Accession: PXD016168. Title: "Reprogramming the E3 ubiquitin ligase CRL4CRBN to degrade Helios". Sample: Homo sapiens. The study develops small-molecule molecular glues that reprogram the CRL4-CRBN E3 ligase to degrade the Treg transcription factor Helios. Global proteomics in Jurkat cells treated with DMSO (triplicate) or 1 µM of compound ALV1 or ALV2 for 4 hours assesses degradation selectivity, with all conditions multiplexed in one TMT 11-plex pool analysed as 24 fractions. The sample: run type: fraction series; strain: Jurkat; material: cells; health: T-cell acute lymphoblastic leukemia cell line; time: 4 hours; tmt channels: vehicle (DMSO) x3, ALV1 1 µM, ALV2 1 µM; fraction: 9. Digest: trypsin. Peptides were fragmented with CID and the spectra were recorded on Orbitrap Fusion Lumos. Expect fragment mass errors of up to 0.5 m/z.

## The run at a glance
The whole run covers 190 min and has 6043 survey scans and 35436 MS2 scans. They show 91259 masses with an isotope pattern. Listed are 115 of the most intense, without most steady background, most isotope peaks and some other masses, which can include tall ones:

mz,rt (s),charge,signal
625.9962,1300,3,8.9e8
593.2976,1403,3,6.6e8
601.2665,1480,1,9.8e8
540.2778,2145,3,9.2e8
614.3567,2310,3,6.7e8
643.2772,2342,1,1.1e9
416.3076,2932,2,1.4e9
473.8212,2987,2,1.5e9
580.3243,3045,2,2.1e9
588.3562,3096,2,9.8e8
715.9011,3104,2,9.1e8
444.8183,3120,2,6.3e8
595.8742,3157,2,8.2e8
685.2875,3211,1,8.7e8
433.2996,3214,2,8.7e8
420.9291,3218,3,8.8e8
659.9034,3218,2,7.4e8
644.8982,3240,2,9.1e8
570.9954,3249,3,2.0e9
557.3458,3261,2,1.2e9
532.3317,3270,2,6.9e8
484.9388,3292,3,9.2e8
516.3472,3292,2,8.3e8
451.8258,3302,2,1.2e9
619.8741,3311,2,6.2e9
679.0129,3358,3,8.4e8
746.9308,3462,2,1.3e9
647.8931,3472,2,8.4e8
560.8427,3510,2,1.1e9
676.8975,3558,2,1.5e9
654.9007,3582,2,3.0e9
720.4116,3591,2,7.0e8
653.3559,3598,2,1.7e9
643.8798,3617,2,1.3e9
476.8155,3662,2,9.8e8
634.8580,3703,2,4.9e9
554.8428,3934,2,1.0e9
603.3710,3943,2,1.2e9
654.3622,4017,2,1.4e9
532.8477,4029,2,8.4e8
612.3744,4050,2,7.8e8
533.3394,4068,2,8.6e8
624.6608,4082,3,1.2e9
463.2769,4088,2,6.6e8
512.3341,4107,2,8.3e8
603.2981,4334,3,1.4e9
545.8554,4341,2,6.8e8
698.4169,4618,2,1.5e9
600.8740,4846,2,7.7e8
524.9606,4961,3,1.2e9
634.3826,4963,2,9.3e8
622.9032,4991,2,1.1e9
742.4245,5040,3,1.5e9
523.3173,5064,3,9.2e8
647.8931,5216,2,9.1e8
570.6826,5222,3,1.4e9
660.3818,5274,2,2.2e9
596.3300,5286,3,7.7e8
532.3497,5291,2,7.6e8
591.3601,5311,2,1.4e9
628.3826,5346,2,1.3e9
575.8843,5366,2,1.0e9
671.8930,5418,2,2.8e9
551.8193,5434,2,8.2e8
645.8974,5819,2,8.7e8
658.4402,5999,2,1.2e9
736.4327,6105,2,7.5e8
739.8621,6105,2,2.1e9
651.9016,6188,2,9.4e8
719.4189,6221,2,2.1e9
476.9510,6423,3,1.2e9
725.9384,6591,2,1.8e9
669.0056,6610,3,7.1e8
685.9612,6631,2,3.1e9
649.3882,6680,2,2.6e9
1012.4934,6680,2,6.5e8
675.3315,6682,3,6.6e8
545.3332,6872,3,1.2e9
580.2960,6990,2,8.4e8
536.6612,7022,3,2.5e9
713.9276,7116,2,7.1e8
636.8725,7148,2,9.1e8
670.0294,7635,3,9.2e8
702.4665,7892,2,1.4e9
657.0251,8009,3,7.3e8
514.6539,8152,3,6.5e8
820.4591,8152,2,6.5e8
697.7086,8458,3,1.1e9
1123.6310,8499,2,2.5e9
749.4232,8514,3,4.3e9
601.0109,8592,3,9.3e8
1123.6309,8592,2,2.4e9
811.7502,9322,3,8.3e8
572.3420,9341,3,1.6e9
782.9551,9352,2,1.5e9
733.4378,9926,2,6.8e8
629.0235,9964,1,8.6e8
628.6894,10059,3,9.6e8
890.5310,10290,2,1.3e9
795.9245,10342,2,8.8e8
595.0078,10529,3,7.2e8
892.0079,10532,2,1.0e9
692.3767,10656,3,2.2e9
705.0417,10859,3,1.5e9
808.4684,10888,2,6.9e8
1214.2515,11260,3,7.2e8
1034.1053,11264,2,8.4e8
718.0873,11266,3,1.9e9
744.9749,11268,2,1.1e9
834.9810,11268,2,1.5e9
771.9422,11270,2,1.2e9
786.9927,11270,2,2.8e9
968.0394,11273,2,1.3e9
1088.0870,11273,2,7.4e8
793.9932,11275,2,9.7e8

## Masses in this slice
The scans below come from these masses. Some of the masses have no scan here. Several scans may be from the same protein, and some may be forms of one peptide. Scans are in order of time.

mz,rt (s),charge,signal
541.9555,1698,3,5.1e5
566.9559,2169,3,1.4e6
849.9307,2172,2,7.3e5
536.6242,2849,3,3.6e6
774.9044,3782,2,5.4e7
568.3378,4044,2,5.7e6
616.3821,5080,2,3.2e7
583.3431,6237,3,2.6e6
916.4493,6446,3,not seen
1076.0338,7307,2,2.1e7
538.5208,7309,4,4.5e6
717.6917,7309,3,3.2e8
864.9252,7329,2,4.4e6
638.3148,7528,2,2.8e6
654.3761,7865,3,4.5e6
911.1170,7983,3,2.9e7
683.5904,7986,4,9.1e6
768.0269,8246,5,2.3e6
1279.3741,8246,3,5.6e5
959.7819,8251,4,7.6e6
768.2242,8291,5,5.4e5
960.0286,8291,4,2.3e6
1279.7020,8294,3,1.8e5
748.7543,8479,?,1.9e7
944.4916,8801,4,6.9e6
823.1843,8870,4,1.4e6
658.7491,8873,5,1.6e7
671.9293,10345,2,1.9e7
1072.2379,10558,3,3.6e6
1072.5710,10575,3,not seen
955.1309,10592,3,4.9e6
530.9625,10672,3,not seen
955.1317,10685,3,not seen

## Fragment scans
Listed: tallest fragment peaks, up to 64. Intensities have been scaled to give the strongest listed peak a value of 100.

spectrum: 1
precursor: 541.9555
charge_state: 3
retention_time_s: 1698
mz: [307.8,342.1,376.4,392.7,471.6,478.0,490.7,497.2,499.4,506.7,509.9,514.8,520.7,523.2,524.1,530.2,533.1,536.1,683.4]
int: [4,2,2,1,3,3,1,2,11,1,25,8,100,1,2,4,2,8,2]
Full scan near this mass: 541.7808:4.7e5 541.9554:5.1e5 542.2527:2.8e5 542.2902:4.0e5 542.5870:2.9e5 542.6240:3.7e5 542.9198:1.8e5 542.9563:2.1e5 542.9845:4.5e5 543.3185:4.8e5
Ranking:
1. (+229.16)-RLDLM(+15.99)M(+15.99)NVNTR, 60%
2. something else, 40%
Protein: Hydroxysteroid dehydrogenase-like protein 2 (HSDL2, Q6YN16), if the peptide is right
What each peak is: b2 499.4, b3(2+) 307.8, precursor-H2O(3+) 536.1

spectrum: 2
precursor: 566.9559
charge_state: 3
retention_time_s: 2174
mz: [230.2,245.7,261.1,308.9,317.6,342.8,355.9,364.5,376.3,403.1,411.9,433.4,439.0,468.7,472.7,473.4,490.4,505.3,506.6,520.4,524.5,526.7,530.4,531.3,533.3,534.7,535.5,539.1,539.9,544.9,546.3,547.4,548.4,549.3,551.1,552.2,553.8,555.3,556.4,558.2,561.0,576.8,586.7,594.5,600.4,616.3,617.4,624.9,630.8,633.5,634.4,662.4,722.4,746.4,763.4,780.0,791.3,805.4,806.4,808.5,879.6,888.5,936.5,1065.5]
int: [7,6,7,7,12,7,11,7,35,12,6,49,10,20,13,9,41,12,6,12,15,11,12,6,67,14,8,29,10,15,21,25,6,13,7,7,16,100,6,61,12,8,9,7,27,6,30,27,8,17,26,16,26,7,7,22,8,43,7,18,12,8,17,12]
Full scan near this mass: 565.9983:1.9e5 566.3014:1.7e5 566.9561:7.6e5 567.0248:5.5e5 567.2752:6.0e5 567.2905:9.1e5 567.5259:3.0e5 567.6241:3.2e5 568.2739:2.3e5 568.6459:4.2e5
Ranking:
1. (+229.16)-FQQGDMESNGK(+229.16), 99%
Protein: Glucose-6-phosphate isomerase (GPI, P06744)
What each peak is: y1 376.3, y2 433.4, y3 547.4, y4 634.4, y5 763.4, b5 805.4, b5(2+) 403.1, b6 936.5, b6(2+) 468.7, b7 1065.5, b7(2+) 533.3, b8(2+) 576.8, y3-NH3 530.4, y4-NH3 617.4, y5-NH3 746.4, b7-H2O(2+) 524.5, b9-H2O(2+) 624.9, b2 or y7(2+) 505.3, precursor-H2O(3+) 561.0, y3 iso1 548.4, b5 iso1 806.4

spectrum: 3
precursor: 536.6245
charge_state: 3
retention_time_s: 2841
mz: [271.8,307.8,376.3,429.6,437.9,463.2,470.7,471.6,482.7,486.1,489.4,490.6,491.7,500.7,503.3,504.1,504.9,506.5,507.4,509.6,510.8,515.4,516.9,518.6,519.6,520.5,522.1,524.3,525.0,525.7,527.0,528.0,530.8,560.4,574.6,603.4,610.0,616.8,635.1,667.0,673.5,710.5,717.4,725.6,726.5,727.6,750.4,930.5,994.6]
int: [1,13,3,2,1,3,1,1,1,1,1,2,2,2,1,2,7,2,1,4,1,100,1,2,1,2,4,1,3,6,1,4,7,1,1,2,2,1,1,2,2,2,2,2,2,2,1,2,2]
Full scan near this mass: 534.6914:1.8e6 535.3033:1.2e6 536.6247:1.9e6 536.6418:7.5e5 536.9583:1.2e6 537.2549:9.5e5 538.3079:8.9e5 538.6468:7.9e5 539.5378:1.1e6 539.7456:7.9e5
Ranking:
1. (+229.16)-RLDLMM(+15.99)NVNTR, 90%
2. (+229.16)-RLDLM(+15.99)MNVNTR, 10%
Protein: Hydroxysteroid dehydrogenase-like protein 2 (HSDL2, Q6YN16)
What each peak is for the first candidate: y8 994.6, b3(2+) 307.8, b4 727.6, b8(2+) 610.0, b9(2+) 667.0, precursor-H2O(3+) 530.8

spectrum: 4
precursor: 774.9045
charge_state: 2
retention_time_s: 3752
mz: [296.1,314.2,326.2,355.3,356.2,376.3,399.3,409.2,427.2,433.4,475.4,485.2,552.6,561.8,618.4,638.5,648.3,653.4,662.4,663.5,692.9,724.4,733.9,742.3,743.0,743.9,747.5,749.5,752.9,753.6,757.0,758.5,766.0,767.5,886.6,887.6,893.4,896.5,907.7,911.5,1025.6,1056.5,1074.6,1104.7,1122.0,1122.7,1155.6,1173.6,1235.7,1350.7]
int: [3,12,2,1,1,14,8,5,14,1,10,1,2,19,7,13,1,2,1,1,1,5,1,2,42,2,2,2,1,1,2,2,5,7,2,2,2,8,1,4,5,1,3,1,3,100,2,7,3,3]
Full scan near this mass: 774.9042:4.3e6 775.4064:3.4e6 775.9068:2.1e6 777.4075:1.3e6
Ranking:
1. TPDLPEEEYVK(+229.16), 99%
Protein: Telomeric repeat-binding factor 2-interacting protein 1 (TERF2IP, Q9NYB0)
What each peak is: y1 376.3, y2 475.4, y3 638.5, y4 767.5, y5 896.5, y6 1025.6, y7 1122.7, y7(2+) 561.8, y8 1235.7, y8(2+) 618.4, y9 1350.7, y10(2+) 724.4, b3 314.2, b4 427.2, b6 653.4, b8 911.5, b9 1074.6, b10 1173.6, b3-H2O 296.1, b4-H2O 409.2, b8-H2O 893.4, b10-H2O 1155.6, a4 399.3, precursor-H2O(2+) 766.0

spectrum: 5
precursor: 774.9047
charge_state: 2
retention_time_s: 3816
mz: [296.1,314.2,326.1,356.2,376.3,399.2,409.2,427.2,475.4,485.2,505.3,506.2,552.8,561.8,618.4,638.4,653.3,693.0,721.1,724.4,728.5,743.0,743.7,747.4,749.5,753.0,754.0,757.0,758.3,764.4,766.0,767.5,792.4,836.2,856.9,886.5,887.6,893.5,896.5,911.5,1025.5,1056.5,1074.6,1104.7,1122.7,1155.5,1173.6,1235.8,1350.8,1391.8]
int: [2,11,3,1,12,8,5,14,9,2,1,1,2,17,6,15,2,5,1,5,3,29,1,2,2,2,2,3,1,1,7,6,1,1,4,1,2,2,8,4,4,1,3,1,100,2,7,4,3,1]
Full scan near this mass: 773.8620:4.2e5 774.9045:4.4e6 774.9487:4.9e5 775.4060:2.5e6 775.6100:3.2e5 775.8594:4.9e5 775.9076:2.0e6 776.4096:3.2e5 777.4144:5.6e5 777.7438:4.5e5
The same precursor as scan 4. Shared peaks include that scan's y5, y6, y7, y7(2+), y8, y8(2+), y9 and y10(2+).
Ranking:
1. TPDLPEEEYVK(+229.16), 99%
Protein: Telomeric repeat-binding factor 2-interacting protein 1 (TERF2IP, Q9NYB0)
What each peak is: y1 376.3, y2 475.4, y3 638.4, y4 767.5, y5 896.5, y6 1025.5, y7 1122.7, y7(2+) 561.8, y8 1235.8, y8(2+) 618.4, y9 1350.8, y10(2+) 724.4, b3 314.2, b4 427.2, b6 653.3, b8 911.5, b9 1074.6, b10 1173.6, y4-H2O 749.5, b4-H2O 409.2, b7-H2O 764.4, b8-H2O 893.5, b9-H2O 1056.5, b10-H2O 1155.5, a4 399.2, precursor-H2O(2+) 766.0

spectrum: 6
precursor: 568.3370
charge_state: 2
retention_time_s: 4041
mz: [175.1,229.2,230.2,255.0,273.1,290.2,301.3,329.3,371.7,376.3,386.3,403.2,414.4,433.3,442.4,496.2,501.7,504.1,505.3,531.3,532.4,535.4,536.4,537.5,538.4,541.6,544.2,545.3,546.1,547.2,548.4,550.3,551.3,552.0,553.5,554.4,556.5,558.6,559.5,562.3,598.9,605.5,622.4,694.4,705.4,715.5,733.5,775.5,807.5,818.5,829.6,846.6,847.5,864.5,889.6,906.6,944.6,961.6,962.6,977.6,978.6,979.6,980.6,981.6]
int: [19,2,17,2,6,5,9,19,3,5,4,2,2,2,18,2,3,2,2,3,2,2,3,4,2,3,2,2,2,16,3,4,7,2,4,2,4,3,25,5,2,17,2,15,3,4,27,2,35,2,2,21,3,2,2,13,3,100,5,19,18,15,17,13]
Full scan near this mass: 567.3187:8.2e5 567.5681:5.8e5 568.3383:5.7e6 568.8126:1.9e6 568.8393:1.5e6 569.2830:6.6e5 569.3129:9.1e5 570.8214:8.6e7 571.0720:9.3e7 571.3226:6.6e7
Ranking:
1. (+229.16)-VLYQLDR, 99%
Protein: DNA-directed RNA polymerase III subunit RPC1 (POLR3A, O14802)
What each peak is: y1 175.1, y2 290.2, y3 403.2, y4 531.3, y5 694.4, y6 807.5, b1 329.3, b2 442.4, b3 605.5, b4 733.5, b5 846.6, b6 961.6, y2-NH3 273.1, y3-NH3 386.3, b4-H2O 715.5, b5-NH3 829.6, b6-NH3 944.6, a1 301.3, a2 414.4, precursor-H2O(2+) 559.5, b5 iso1 847.5, b6 iso1 962.6

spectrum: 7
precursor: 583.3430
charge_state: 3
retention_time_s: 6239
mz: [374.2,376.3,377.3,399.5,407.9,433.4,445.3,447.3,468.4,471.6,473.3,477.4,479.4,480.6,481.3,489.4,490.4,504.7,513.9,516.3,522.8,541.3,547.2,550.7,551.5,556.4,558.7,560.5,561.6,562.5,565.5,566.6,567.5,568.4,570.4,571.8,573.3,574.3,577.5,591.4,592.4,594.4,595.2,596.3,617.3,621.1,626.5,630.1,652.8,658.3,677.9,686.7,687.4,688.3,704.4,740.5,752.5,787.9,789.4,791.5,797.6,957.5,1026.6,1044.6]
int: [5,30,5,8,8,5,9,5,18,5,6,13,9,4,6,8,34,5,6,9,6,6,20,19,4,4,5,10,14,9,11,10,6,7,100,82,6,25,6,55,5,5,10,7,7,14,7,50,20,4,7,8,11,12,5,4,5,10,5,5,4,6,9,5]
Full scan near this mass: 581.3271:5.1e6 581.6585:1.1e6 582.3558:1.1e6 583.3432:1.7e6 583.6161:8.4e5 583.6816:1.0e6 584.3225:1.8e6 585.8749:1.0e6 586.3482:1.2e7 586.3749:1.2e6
Ranking:
1. (+229.16)-ILAVNGC(+57.02)SITNK(+229.16), 99%
Protein: Membrane-associated guanylate kinase, WW and PDZ domain-containing protein 1 (MAGI1, Q96QZ7)
What each peak is: y1 376.3, y2 490.4, y3 591.4, y4 704.4, y5 791.5, b4 626.5, b5 740.5, b6 797.6, b7 957.5, b7(2+) 479.4, b8 1044.6, b10(2+) 630.1, y2-NH3 473.3, y3-NH3 574.3, b8-H2O 1026.6, b9-H2O(2+) 570.4, b10-H2O(2+) 621.1, y1 iso1 377.3, y3 iso1 592.4

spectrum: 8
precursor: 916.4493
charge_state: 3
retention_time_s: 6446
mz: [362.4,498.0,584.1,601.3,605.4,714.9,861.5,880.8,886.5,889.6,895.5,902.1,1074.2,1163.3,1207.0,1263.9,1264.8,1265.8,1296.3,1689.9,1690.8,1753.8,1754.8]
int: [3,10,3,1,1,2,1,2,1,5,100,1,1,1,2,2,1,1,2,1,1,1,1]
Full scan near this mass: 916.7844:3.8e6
Ranking:
1. (+229.16)-ELELM(+15.99)FGC(+57.02)QVEGDAAETPPRPR, 90%
Protein: Dual specificity mitogen-activated protein kinase kinase 1 (MAP2K1, Q02750)
What each peak is: y6(2+) 362.4, y9(2+) 498.0, y11(2+) 584.1, b3 601.3, b5 861.5, b13 1753.8, b13 iso1 1754.8

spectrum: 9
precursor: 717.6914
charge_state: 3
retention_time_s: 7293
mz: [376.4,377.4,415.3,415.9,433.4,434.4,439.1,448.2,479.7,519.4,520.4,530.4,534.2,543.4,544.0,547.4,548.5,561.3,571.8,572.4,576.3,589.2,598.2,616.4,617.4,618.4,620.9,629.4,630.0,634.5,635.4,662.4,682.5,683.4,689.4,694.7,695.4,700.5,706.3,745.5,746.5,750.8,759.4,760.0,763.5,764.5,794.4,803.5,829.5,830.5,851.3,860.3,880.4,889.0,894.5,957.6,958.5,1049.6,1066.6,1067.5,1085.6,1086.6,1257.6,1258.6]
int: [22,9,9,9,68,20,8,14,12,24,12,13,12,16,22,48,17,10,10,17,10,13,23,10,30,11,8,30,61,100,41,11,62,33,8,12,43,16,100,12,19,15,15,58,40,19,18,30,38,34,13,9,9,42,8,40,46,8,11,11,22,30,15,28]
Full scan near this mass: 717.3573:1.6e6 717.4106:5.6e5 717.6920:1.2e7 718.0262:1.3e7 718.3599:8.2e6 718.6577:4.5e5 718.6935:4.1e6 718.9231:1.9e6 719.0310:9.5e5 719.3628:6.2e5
Compared with scan 2, the neutral mass is about 452.21 Da heavier. The peaks in common include scan 2's y1, y2, y3, y4 and y5. Moved by the same mass, divided by the ion's charge: scan 2's b5 to 1257.6 (b9 here), b5(2+) to 629.4 (b9(2+) here), b7(2+) to 759.4 (b11(2+) here).
Ranking:
1. (+229.16)-FAAYFQQGDMESNGK(+229.16), 99%
Protein: Glucose-6-phosphate isomerase (GPI, P06744)
What each peak is: y1 376.4, y2 433.4, y3 547.4, y4 634.5, y5 763.5, y6 894.5, y8 1066.6, y9(2+) 598.2, b3 519.4, b4 682.5, b5 829.5, b6 957.6, b7 1085.6, b7(2+) 543.4, b8(2+) 571.8, b9 1257.6, b9(2+) 629.4, b11(2+) 759.4, b13(2+) 860.3, y3-NH3 530.4, y4-H2O 616.4, y5-H2O 745.5, y5-NH3 746.5, y8-NH3 1049.6, y2-H2O or b5(2+) 415.3, y2 iso1 434.4, y3 iso1 548.5, y4 iso1 635.4, b4 iso1 683.4, y5 iso1 764.5

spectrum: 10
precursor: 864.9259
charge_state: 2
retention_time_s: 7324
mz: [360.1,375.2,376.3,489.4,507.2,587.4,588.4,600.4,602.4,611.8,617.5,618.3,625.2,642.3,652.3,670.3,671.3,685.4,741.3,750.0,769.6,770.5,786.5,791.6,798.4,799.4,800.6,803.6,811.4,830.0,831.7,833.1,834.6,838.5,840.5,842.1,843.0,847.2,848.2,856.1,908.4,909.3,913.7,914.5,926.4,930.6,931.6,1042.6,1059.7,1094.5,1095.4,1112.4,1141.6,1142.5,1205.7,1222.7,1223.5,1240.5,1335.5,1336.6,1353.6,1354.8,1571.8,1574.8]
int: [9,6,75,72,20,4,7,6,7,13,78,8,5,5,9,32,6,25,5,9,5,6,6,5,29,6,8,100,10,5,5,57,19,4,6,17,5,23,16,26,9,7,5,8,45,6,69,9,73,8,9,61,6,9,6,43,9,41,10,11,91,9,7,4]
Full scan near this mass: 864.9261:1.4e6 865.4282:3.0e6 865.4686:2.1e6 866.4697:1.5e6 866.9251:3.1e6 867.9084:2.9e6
Ranking:
1. DDEFYQQWQLK(+229.16), 99%
Protein: Alpha-ketoglutarate-dependent dioxygenase FTO (FTO, Q9C0B1)
What each peak is: y1 376.3, y2 489.4, y3 617.5, y4 803.6, y5 931.6, y6 1059.7, y7 1222.7, y7(2+) 611.8, y8(2+) 685.4, y9(2+) 750.0, b3 360.1, b4 507.2, b5 670.3, b6 798.4, b7 926.4, b8 1112.4, b9 1240.5, b10 1353.6, y3-NH3 600.4, y4-NH3 786.5, y5-NH3 914.5, y6-NH3 1042.6, y7-NH3 1205.7, b5-H2O 652.3, b7-H2O 908.4, b8-H2O 1094.5, b8-NH3 1095.4, b10-H2O 1335.5, b10-NH3 1336.6, a5 642.3, precursor-H2O(2+) 856.1, y3 iso1 618.3, b5 iso1 671.3, b6 iso1 799.4, b10 iso1 1354.8

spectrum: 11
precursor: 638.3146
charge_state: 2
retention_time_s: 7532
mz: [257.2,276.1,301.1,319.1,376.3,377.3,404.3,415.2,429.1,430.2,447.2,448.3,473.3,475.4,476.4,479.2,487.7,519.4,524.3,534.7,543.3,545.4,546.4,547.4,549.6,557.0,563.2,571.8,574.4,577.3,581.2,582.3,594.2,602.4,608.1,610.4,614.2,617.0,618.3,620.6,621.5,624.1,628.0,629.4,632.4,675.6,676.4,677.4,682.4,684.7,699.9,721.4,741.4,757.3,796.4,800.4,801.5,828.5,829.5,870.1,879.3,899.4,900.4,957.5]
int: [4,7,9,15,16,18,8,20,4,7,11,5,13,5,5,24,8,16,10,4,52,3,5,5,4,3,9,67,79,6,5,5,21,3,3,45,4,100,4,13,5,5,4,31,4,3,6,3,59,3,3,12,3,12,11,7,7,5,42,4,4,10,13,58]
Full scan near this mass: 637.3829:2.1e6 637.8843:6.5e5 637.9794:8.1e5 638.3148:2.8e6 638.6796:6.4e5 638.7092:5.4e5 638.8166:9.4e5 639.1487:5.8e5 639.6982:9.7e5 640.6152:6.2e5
Against scan 9, this peptide measures about 875.44 Da lighter. Shared peaks include scan 9's b3, b4, b5 and b6.
Ranking:
1. (+229.16)-FAAYFQQGD, 99%
Protein: Glucose-6-phosphate isomerase (GPI, P06744)
What each peak is: y3 319.1, y4 447.2, y5 594.2, y6 757.3, y7 828.5, y8 899.4, b1 377.3, b3 519.4, b4 682.4, b5 829.5, b6 957.5, y3-H2O 301.1, y4-H2O 429.1, y5-NH3 577.3, a5 801.5, precursor-H2O(2+) 629.4

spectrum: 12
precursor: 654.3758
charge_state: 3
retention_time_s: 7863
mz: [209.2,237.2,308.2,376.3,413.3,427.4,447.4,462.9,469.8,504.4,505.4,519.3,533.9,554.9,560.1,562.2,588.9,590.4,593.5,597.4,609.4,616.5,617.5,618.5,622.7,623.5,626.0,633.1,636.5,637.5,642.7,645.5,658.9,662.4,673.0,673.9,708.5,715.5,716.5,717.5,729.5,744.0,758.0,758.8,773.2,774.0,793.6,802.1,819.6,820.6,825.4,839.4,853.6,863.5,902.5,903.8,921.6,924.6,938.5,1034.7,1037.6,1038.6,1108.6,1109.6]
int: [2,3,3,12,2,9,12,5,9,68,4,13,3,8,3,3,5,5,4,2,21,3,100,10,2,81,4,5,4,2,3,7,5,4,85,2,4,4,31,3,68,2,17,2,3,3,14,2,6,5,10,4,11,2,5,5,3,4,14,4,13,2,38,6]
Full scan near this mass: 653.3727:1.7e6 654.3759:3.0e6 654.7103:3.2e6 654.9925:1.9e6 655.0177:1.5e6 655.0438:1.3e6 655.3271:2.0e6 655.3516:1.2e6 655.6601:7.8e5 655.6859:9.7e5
Ranking:
1. (+229.16)-ESSEYIVAHVLGAK(+229.16), 99%
Protein: MTRF1L release factor glutamine methyltransferase (HEMK1, Q9Y5R4)
What each peak is: y1 376.3, y2 447.4, y3 504.4, y4 617.5, y5 716.5, y6 853.6, y6(2+) 427.4, y7 924.6, y7(2+) 462.9, y13(2+) 802.1, b4 662.4, b5 825.4, b6 938.5, b6(2+) 469.8, b7 1037.6, b7(2+) 519.3, b8 1108.6, b8(2+) 554.9, b9(2+) 623.5, b10(2+) 673.0, b11(2+) 729.5, b12(2+) 758.0, b13(2+) 793.6, y4 iso1 618.5, y5 iso1 717.5, b7 iso1 1038.6, b8 iso1 1109.6

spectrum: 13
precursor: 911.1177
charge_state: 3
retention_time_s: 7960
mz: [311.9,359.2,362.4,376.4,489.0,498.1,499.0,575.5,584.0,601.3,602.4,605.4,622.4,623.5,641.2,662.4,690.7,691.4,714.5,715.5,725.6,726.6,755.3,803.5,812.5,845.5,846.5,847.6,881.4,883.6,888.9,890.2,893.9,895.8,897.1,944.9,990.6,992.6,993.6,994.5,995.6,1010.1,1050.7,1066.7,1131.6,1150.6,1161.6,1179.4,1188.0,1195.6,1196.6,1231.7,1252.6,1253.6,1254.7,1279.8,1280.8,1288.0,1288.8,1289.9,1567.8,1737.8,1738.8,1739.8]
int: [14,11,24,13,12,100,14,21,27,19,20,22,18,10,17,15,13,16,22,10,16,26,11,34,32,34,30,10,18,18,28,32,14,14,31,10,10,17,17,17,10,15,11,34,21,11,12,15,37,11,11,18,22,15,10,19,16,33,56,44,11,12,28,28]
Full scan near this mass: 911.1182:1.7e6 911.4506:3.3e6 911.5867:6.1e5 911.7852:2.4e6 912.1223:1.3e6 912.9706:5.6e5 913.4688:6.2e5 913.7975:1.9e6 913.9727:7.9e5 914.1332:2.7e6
Against scan 8, this peptide measures about 15.99 Da lighter. Shared peaks include scan 8's b3, y6(2+), y9(2+) and y11(2+). Shifted by that mass: scan 8's b5 to 845.5, b13 to 1737.8.
Ranking:
1. (+229.16)-ELELMFGC(+57.02)QVEGDAAETPPRPR, 90%
Protein: Dual specificity mitogen-activated protein kinase kinase 1 (MAP2K1, Q02750)
What each peak is: y5 622.4, y5(2+) 311.9, y6(2+) 362.4, y9(2+) 498.1, y11(2+) 584.0, b1 359.2, b3 601.3, b4 714.5, b5 845.5, b6 992.6, b13 1737.8, y5-NH3 or b8(2+) 605.4, y5 iso1 623.5, b4 iso1 715.5

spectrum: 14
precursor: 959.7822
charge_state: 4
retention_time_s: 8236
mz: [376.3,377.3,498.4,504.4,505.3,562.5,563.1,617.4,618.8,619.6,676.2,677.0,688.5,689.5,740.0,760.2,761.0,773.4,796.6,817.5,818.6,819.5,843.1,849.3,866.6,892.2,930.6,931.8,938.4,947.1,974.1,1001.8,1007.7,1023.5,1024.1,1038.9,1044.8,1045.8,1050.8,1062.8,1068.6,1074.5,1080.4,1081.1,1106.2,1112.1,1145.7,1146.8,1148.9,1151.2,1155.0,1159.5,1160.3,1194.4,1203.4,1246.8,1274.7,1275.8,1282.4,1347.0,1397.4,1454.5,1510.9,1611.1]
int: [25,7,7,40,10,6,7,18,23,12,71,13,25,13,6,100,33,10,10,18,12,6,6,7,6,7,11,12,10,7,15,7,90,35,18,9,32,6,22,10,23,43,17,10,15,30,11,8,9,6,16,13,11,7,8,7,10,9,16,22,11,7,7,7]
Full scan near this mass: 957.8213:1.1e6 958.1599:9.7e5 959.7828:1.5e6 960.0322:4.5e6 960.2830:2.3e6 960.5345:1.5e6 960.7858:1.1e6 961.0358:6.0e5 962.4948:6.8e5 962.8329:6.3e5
Ranking:
1. (+229.16)-K(+229.16)PTPIQLNPAPDGSAVNGTSSAETNLEALQK(+229.16), 99%
Protein: Dual specificity mitogen-activated protein kinase kinase 1 (MAP2K1, Q02750)
What each peak is: y1 376.3, y2 504.4, y3 617.4, y4 688.5, y5 817.5, y6 930.6, y8 1145.7, y9 1274.7, b5(2+) 498.4, b6(2+) 562.5, b8(2+) 676.2, b10(2+) 760.2, b14(2+) 938.4, b16(2+) 1023.5, b17(2+) 1080.4, y7 or y19-H2O(2+) 1044.8, b19(2+) or y21(2+) 1159.5, y1 iso1 377.3, y2 iso1 505.3, y4 iso1 689.5, y5 iso1 818.6, y8 iso1 1146.8, y9 iso1 1275.8

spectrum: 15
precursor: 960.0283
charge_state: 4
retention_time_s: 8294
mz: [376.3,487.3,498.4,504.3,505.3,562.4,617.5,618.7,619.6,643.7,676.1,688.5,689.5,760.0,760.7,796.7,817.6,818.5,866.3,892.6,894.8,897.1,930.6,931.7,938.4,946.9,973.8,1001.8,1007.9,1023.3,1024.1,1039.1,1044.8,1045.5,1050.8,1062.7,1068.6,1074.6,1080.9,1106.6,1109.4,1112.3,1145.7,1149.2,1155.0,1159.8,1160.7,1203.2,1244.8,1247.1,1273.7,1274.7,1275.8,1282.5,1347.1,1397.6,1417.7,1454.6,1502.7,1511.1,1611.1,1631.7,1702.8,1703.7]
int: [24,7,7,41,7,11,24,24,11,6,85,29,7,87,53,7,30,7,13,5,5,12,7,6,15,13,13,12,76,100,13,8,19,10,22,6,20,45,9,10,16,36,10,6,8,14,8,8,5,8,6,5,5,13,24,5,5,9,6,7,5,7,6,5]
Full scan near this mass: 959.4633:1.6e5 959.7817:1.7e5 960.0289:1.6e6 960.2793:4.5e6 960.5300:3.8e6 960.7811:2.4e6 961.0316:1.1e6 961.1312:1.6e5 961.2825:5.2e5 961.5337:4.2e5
Against scan 14, the neutral mass is about 0.98 Da heavier. Shared peaks include that scan's b17(2+), y1, y2, y3, y4, y5, y6 and y8.
Ranking:
1. (+229.16)-K(+229.16)PTPIQLNPAPDGSAVN(+0.98)GTSSAETNLEALQK(+229.16), 85%
2. something else, 15%
Protein: Dual specificity mitogen-activated protein kinase kinase 1 (MAP2K1, Q02750)
What each peak is: y1 376.3, y2 504.3, y3 617.5, y4 688.5, y5 817.6, y6 930.6, y7 1044.8, y8 1145.7, y15(2+) 897.1, y16(2+) 946.9, b5(2+) 498.4, b6(2+) 562.4, b8(2+) 676.1, b10(2+) 760.0, b12(2+) 866.3, b13(2+) 894.8, b14(2+) 938.4, b15(2+) 973.8, b16(2+) 1023.3, b17(2+) 1080.9, b18(2+) 1109.4, b19(2+) 1159.8, b20(2+) 1203.2, b21(2+) 1247.1, b22(2+) 1282.5, b23(2+) 1347.1, b25(2+) 1454.6, b26(2+) 1511.1, b28(2+) 1611.1, y2-NH3 487.3, y2 iso1 505.3, y4 iso1 689.5, y5 iso1 818.5, y6 iso1 931.7

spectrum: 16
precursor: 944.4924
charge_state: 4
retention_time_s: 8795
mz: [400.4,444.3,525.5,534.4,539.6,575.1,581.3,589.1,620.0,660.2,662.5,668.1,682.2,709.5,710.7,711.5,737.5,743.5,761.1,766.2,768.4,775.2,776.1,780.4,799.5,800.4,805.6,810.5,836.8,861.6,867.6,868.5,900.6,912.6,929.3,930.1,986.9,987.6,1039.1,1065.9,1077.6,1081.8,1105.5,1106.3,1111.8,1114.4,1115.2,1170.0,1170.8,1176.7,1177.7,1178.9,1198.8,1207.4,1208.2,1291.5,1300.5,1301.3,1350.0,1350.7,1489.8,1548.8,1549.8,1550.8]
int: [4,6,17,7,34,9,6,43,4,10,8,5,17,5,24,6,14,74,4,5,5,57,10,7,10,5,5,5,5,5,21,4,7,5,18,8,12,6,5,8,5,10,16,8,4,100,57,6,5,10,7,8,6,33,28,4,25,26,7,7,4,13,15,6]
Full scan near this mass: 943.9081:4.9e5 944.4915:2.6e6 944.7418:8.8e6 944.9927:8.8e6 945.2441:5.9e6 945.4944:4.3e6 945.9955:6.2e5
Ranking:
1. (+229.16)-VDHQTGPIVWGEPGTN(+0.98)GQHAFYQLIHQGTK(+229.16), 65%
2. (+229.16)-VDHQTGPIVWGEPGTNGQHAFYQ(+0.98)LIHQGTK(+229.16), 25%
3. (+229.16)-VDHQTGPIVWGEPGTNGQ(+0.98)HAFYQLIHQGTK(+229.16), 5%
Protein: Glucose-6-phosphate isomerase (GPI, P06744)
What each peak is for the first candidate: y3 534.4, y4 662.5, y5 799.5, y5(2+) 400.4, y6 912.6, y14(2+) 929.3, y15(2+) 986.9, y18(2+) 1114.4, y18(3+) 743.5, y19(2+) 1178.9, y20(2+) 1207.4, y21(2+) 1300.5, y22(2+) 1350.0, b2 444.3, b3 581.3, b4 709.5, b5 810.5, b6 867.6, b8 1077.6, b8(2+) 539.6, b9 1176.7, b9(2+) 589.1, b10(2+) 682.2, b11(2+) 710.7, b12 1548.8, b12(2+) 775.2, y5 iso1 800.4, b6 iso1 868.5, b9 iso1 1177.7, b12 iso1 1549.8

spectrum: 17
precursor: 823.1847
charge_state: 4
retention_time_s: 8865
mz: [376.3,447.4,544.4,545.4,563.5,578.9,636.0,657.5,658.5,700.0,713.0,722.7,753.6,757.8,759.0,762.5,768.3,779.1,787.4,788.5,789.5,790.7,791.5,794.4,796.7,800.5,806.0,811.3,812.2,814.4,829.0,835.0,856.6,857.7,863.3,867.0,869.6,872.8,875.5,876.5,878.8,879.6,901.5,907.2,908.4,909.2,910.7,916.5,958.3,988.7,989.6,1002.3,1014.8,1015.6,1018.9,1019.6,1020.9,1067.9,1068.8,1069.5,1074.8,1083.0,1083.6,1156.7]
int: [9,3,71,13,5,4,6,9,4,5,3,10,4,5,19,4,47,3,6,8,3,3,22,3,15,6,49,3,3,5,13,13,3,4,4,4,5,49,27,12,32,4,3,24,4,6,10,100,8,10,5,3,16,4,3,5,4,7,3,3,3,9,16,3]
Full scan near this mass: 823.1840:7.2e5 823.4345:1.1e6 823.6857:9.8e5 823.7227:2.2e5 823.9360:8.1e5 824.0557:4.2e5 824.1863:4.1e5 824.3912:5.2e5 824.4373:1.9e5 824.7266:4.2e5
Ranking:
1. (+229.16)-AWLQQYHNQC(+57.02)QEVLHHISMIPAK(+229.16), 99%
Protein: Zinc phosphodiesterase ELAC protein 2 (ELAC2, Q9BQ52)
What each peak is: y1 376.3, y2 447.4, y3 544.4, y4 657.5, y5 788.5, y6 875.5, y7 988.7, b5 856.6, b6 1019.6, b7 1156.7, b13(2+) 958.3, b14(2+) 1014.8, b15(2+) 1083.0, b15(3+) 722.7, b16(3+) 768.3, b17(3+) 806.0, b19(3+) 878.8, b20(3+) 916.5, b11-H2O(2+) or b18(3+) 835.0, y3 iso1 545.4, y4 iso1 658.5, y5 iso1 789.5, y6 iso1 876.5, y7 iso1 989.6

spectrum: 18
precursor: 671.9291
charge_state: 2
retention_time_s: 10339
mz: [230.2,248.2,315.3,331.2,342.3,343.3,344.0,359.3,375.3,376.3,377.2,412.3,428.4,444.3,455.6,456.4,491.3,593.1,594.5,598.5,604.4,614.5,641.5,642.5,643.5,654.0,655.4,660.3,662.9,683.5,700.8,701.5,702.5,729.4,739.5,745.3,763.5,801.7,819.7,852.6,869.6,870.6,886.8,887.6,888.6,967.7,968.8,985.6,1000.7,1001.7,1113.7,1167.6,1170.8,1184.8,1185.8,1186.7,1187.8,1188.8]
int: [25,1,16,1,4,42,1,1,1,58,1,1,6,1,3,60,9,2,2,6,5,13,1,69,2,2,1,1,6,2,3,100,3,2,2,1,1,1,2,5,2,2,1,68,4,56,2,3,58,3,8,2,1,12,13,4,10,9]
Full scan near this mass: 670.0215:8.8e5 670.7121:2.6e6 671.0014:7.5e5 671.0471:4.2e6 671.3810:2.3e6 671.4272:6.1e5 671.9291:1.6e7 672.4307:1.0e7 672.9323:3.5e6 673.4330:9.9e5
Ranking:
1. (+229.16)-IIWPLDK(+229.16), 99%
Protein: AT-rich interactive domain-containing protein 4A (ARID4A, P29374)
What each peak is: y1 376.3, y2 491.3, y3 604.4, y4 701.5, y5 887.6, y6 1000.7, b1 343.3, b2 456.4, b3 642.5, b4 739.5, b5 852.6, b6 967.7, y4-H2O 683.5, y4-H2O(2+) 342.3, y5-H2O 869.6, a1 315.3, a2 428.4, a3 614.5, precursor-H2O(2+) 662.9, y1 iso1 377.2, b3 iso1 643.5, y4 iso1 702.5, y5 iso1 888.6, b6 iso1 968.8, y6 iso1 1001.7

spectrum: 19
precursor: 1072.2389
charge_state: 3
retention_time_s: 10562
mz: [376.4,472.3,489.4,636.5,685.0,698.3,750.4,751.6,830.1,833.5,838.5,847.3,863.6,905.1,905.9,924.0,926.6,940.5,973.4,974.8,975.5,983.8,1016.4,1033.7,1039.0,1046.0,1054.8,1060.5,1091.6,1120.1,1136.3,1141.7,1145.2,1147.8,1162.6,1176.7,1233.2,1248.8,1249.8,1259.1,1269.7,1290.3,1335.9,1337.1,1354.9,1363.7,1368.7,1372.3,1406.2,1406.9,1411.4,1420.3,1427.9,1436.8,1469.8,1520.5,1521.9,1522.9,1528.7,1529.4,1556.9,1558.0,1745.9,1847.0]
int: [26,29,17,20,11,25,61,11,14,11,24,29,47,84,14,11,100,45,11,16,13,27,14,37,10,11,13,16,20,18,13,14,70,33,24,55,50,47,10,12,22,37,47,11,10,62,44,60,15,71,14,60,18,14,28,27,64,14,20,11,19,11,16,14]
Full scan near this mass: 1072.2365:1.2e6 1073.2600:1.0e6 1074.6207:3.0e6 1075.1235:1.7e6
Ranking:
1. (+229.16)-IEPELDGSAQVTSHDASTNGLINFIK(+229.16), 99%
Protein: Glucose-6-phosphate isomerase (GPI, P06744)
What each peak is: y1 376.4, y2 489.4, y3 636.5, y4 750.4, y5 863.6, y7 1033.7, y8 1147.8, y9 1248.8, y10 1335.9, y11 1406.9, y12 1521.9, y13(2+) 830.1, y14 1745.9, y15 1847.0, y15(2+) 924.0, y16(2+) 973.4, y20(2+) 1145.2, y22(2+) 1259.1, y24(2+) 1372.3, y25(2+) 1436.8, b2 472.3, b4 698.3, b6 926.6, b9 1141.7, b10 1269.7, b11 1368.7, b11(2+) 685.0, b12 1469.8, b13 1556.9, b14(2+) 847.3, b15(2+) 905.1, b16(2+) 940.5, b17(2+) 983.8, b19(2+) 1091.6, b20(2+) 1120.1, b21(2+) 1176.7, b22(2+) 1233.2, b23(2+) 1290.3, b24(2+) 1363.7, b25(2+) 1420.3, y20-H2O(2+) 1136.3, y25-H2O(2+) 1427.9, b14-H2O(2+) 838.5, b24-H2O(2+) 1354.9, b25-H2O(2+) 1411.4, b17-NH3(2+) or b17-H2O(2+) 975.5, y4 iso1 751.6, y9 iso1 1249.8, y12 iso1 1522.9, b13 iso1 1558.0

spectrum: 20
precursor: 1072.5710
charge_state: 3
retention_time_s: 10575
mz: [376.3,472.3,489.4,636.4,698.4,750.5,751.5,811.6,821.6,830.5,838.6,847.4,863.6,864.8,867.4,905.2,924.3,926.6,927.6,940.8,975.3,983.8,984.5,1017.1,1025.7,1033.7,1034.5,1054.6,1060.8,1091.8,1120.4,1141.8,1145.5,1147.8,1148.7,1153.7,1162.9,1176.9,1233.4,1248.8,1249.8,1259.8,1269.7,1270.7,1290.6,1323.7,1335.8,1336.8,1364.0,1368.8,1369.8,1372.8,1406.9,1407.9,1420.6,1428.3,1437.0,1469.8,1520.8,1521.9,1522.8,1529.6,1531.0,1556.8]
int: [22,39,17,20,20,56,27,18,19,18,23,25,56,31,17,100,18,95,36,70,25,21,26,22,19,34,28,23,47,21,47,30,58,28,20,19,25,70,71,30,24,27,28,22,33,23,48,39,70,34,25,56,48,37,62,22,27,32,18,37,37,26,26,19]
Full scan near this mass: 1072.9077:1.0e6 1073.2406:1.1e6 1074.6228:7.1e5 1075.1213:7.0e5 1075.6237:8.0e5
Compared with scan 19, the neutral mass is about 1.00 Da heavier. Shared peaks include that scan's y2, y3, y4, y5, y7, y13(2+), y20(2+) and y24(2+).
Ranking:
1. (+229.16)-IEPELDGSAQVTSHDASTN(+0.98)GLINFIK(+229.16), 95%
Protein: Glucose-6-phosphate isomerase (GPI, P06744)
What each peak is: y1 376.3, y2 489.4, y3 636.4, y4 750.5, y5 863.6, y7 1033.7, y8 1148.7, y9 1249.8, y10 1336.8, y11 1407.9, y13(2+) 830.5, y20(2+) 1145.5, y22(2+) 1259.8, y24(2+) 1372.8, b2 472.3, b4 698.4, b5 811.6, b6 926.6, b9 1141.8, b10 1269.7, b11 1368.8, b12 1469.8, b13 1556.8, b14(2+) 847.4, b15(2+) 905.2, b16(2+) 940.8, b20(2+) 1120.4, b21(2+) 1176.9, b23(2+) 1290.6, b25(2+) 1420.6, y13-H2O(2+) 821.6, y25-H2O(2+) 1428.3, b14-H2O(2+) 838.6, b18-H2O(2+) 1025.7, b24(2+) or y24-H2O(2+) 1364.0, y4 iso1 751.5, y5 iso1 864.8, b6 iso1 927.6, b10 iso1 1270.7, b11 iso1 1369.8

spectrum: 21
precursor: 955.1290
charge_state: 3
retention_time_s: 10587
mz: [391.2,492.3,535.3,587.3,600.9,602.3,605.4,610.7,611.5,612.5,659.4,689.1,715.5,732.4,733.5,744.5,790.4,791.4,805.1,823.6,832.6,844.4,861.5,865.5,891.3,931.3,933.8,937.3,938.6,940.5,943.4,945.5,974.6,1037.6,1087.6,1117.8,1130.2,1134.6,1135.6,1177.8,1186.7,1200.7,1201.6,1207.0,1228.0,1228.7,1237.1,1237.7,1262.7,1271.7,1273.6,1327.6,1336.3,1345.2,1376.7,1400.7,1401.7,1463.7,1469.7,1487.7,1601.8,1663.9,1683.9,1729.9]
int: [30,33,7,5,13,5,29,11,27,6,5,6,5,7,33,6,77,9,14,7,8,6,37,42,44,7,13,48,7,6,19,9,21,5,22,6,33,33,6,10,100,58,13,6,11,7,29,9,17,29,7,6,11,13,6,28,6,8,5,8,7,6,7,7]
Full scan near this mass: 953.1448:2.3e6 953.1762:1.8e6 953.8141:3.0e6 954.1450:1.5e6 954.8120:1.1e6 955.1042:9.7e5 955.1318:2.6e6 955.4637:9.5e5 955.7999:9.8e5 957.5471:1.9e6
Ranking:
1. (+229.16)-ENEGMPSLIAESNQC(+57.02)IQQLTSER, 99%
Protein: AT-rich interactive domain-containing protein 4A (ARID4A, P29374)
What each peak is: y3 391.2, y4 492.3, y5 605.4, y6 733.5, y7 861.5, y8 974.6, y9 1134.6, y10 1262.7, y11 1376.7, y11(2+) 689.1, y12 1463.7, y12(2+) 732.4, y14 1663.9, y14(2+) 832.6, y18(2+) 1037.6, b3 602.3, b4 659.4, b5 790.4, b8 1087.6, b9 1200.7, b9(2+) 600.9, b10 1271.7, b11 1400.7, b12 1487.7, b12(2+) 744.5, b13 1601.8, b14 1729.9, b14(2+) 865.5, b18(2+) 1130.2, b19(2+) 1186.7, b20(2+) 1237.1, b22(2+) 1345.2, y5-H2O 587.3, y6-H2O 715.5, y7-NH3 844.4, b12-H2O 1469.7, b19-H2O(2+) 1177.8, b20-H2O(2+) 1228.0, b22-H2O(2+) 1336.3, y16(2+) or b15(2+) 945.5, b5 iso1 791.4, y9 iso1 1135.6, b9 iso1 1201.6, b11 iso1 1401.7

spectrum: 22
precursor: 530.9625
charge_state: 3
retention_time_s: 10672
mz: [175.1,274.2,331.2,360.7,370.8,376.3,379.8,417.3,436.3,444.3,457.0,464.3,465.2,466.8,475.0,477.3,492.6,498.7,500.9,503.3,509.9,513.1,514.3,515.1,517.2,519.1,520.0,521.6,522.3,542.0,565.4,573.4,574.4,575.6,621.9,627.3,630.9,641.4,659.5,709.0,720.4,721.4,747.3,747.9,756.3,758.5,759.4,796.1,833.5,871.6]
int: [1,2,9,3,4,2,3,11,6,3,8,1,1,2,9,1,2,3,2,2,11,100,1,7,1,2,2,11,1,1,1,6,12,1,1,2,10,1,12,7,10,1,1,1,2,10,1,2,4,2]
Ranking:
1. (+229.16)-NVDTVLM(+15.99)ELGVR, 99%
Protein: Exocyst complex component 5 (EXOC5, O00471)
What each peak is: y3 331.2, y4 444.3, y5 573.4, y6 720.4, y6(2+) 360.7, y7 833.5, y7(2+) 417.3, y8(2+) 466.8, b5 758.5, b5(2+) 379.8, b6 871.6, b6(2+) 436.3, b7(2+) 509.9, b8(2+) 574.4, b9(2+) 630.9, b11(2+) 709.0, b4 or b10(2+) 659.5, y6 iso1 721.4, b5 iso1 759.4

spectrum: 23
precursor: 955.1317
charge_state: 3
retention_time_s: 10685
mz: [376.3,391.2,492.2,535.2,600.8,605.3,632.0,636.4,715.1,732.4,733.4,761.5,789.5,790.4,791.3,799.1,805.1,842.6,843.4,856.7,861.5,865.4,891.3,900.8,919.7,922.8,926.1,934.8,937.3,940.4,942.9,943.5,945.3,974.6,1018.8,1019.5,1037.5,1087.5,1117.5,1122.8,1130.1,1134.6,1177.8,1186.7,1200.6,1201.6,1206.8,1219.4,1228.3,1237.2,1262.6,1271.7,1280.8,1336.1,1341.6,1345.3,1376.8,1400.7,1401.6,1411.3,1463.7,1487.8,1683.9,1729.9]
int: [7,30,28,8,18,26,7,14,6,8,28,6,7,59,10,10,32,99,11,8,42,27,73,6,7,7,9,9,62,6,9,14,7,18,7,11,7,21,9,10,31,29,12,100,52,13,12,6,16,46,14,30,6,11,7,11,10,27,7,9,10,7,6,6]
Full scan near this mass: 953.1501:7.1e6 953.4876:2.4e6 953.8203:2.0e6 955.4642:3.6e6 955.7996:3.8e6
Same precursor as scan 21, but 2 min later. Shared peaks include scan 21's y7, y8, y9, y10, y11, y12, y12(2+) and y18(2+).
Ranking:
1. (+229.16)-ENEGMPSLIAESNQC(+57.02)IQQLTSER, 99%
Protein: AT-rich interactive domain-containing protein 4A (ARID4A, P29374)
What each peak is: y3 391.2, y4 492.2, y5 605.3, y6 733.4, y7 861.5, y8 974.6, y9 1134.6, y10 1262.6, y10(2+) 632.0, y11 1376.8, y12 1463.7, y12(2+) 732.4, y18(2+) 1037.5, b5 790.4, b8 1087.5, b9 1200.6, b9(2+) 600.8, b10 1271.7, b10(2+) 636.4, b11 1400.7, b12 1487.8, b14 1729.9, b14(2+) 865.4, b18(2+) 1130.1, b19(2+) 1186.7, b20(2+) 1237.2, b21(2+) 1280.8, b22(2+) 1345.3, y9-NH3 1117.5, b19-H2O(2+) 1177.8, b20-H2O(2+) 1228.3, b22-H2O(2+) 1336.1, b5 iso1 791.3, b9 iso1 1201.6, b11 iso1 1401.6

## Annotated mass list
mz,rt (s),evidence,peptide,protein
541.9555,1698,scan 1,(+229.16)-RLDLM(+15.99)M(+15.99)NVNTR (uncertain),"HSDL2, if the peptide is right"
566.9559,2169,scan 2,(+229.16)-FQQGDMESNGK(+229.16),GPI
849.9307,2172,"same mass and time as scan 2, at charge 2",(+229.16)-FQQGDMESNGK(+229.16),GPI
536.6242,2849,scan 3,(+229.16)-RLDLMM(+15.99)NVNTR (site uncertain),HSDL2
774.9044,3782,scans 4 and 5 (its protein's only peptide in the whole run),TPDLPEEEYVK(+229.16),TERF2IP (rests on one peptide)
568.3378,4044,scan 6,(+229.16)-VLYQLDR,POLR3A
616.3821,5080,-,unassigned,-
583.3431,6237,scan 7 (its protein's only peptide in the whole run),(+229.16)-ILAVNGC(+57.02)SITNK(+229.16),MAGI1 (rests on one peptide)
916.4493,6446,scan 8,(+229.16)-ELELM(+15.99)FGC(+57.02)QVEGDAAETPPRPR,MAP2K1
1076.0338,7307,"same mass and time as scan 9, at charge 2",(+229.16)-FAAYFQQGDMESNGK(+229.16),GPI
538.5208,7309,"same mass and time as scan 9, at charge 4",(+229.16)-FAAYFQQGDMESNGK(+229.16),GPI
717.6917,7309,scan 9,(+229.16)-FAAYFQQGDMESNGK(+229.16),GPI
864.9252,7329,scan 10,DDEFYQQWQLK(+229.16),FTO
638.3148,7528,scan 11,(+229.16)-FAAYFQQGD,GPI
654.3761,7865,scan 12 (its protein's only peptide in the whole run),(+229.16)-ESSEYIVAHVLGAK(+229.16),HEMK1 (rests on one peptide)
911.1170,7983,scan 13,(+229.16)-ELELMFGC(+57.02)QVEGDAAETPPRPR,MAP2K1
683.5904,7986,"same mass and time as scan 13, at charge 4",(+229.16)-ELELMFGC(+57.02)QVEGDAAETPPRPR,MAP2K1
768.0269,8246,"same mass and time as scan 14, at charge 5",(+229.16)-K(+229.16)PTPIQLNPAPDGSAVNGTSSAETNLEALQK(+229.16),MAP2K1
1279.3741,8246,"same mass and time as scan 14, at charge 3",(+229.16)-K(+229.16)PTPIQLNPAPDGSAVNGTSSAETNLEALQK(+229.16),MAP2K1
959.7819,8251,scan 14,(+229.16)-K(+229.16)PTPIQLNPAPDGSAVNGTSSAETNLEALQK(+229.16),MAP2K1
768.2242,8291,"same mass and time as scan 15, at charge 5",(+229.16)-K(+229.16)PTPIQLNPAPDGSAVN(+0.98)GTSSAETNLEALQK(+229.16),MAP2K1
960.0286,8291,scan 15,(+229.16)-K(+229.16)PTPIQLNPAPDGSAVN(+0.98)GTSSAETNLEALQK(+229.16),MAP2K1
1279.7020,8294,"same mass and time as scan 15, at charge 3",(+229.16)-K(+229.16)PTPIQLNPAPDGSAVN(+0.98)GTSSAETNLEALQK(+229.16),MAP2K1
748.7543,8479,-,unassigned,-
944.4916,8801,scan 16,(+229.16)-VDHQTGPIVWGEPGTN(+0.98)GQHAFYQLIHQGTK(+229.16) (site uncertain),GPI
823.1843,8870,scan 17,(+229.16)-AWLQQYHNQC(+57.02)QEVLHHISMIPAK(+229.16),ELAC2
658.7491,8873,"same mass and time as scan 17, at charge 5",(+229.16)-AWLQQYHNQC(+57.02)QEVLHHISMIPAK(+229.16),ELAC2
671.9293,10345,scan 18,(+229.16)-IIWPLDK(+229.16),ARID4A
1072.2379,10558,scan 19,(+229.16)-IEPELDGSAQVTSHDASTNGLINFIK(+229.16),GPI
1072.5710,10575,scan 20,(+229.16)-IEPELDGSAQVTSHDASTN(+0.98)GLINFIK(+229.16),GPI
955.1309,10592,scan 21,(+229.16)-ENEGMPSLIAESNQC(+57.02)IQQLTSER,ARID4A
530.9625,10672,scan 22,(+229.16)-NVDTVLM(+15.99)ELGVR,EXOC5
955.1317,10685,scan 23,(+229.16)-ENEGMPSLIAESNQC(+57.02)IQQLTSER,ARID4A

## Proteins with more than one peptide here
- Scans 2, 9, 11, 16, 19 and 20: 5 peptides of Glucose-6-phosphate isomerase (GPI, P06744). These scans cover residues 348-362, 371-400 and 525-550 of its 558 residues.
- Scans 8, 13, 14 and 15: 2 peptides of Dual specificity mitogen-activated protein kinase kinase 1 (MAP2K1, Q02750). These scans cover residues 5-35 and 270-291 of its 393 residues.
- Scans 18, 21 and 23: 2 peptides of AT-rich interactive domain-containing protein 4A (ARID4A, P29374). These scans cover residues 628-634 and 907-929 of its 1257 residues.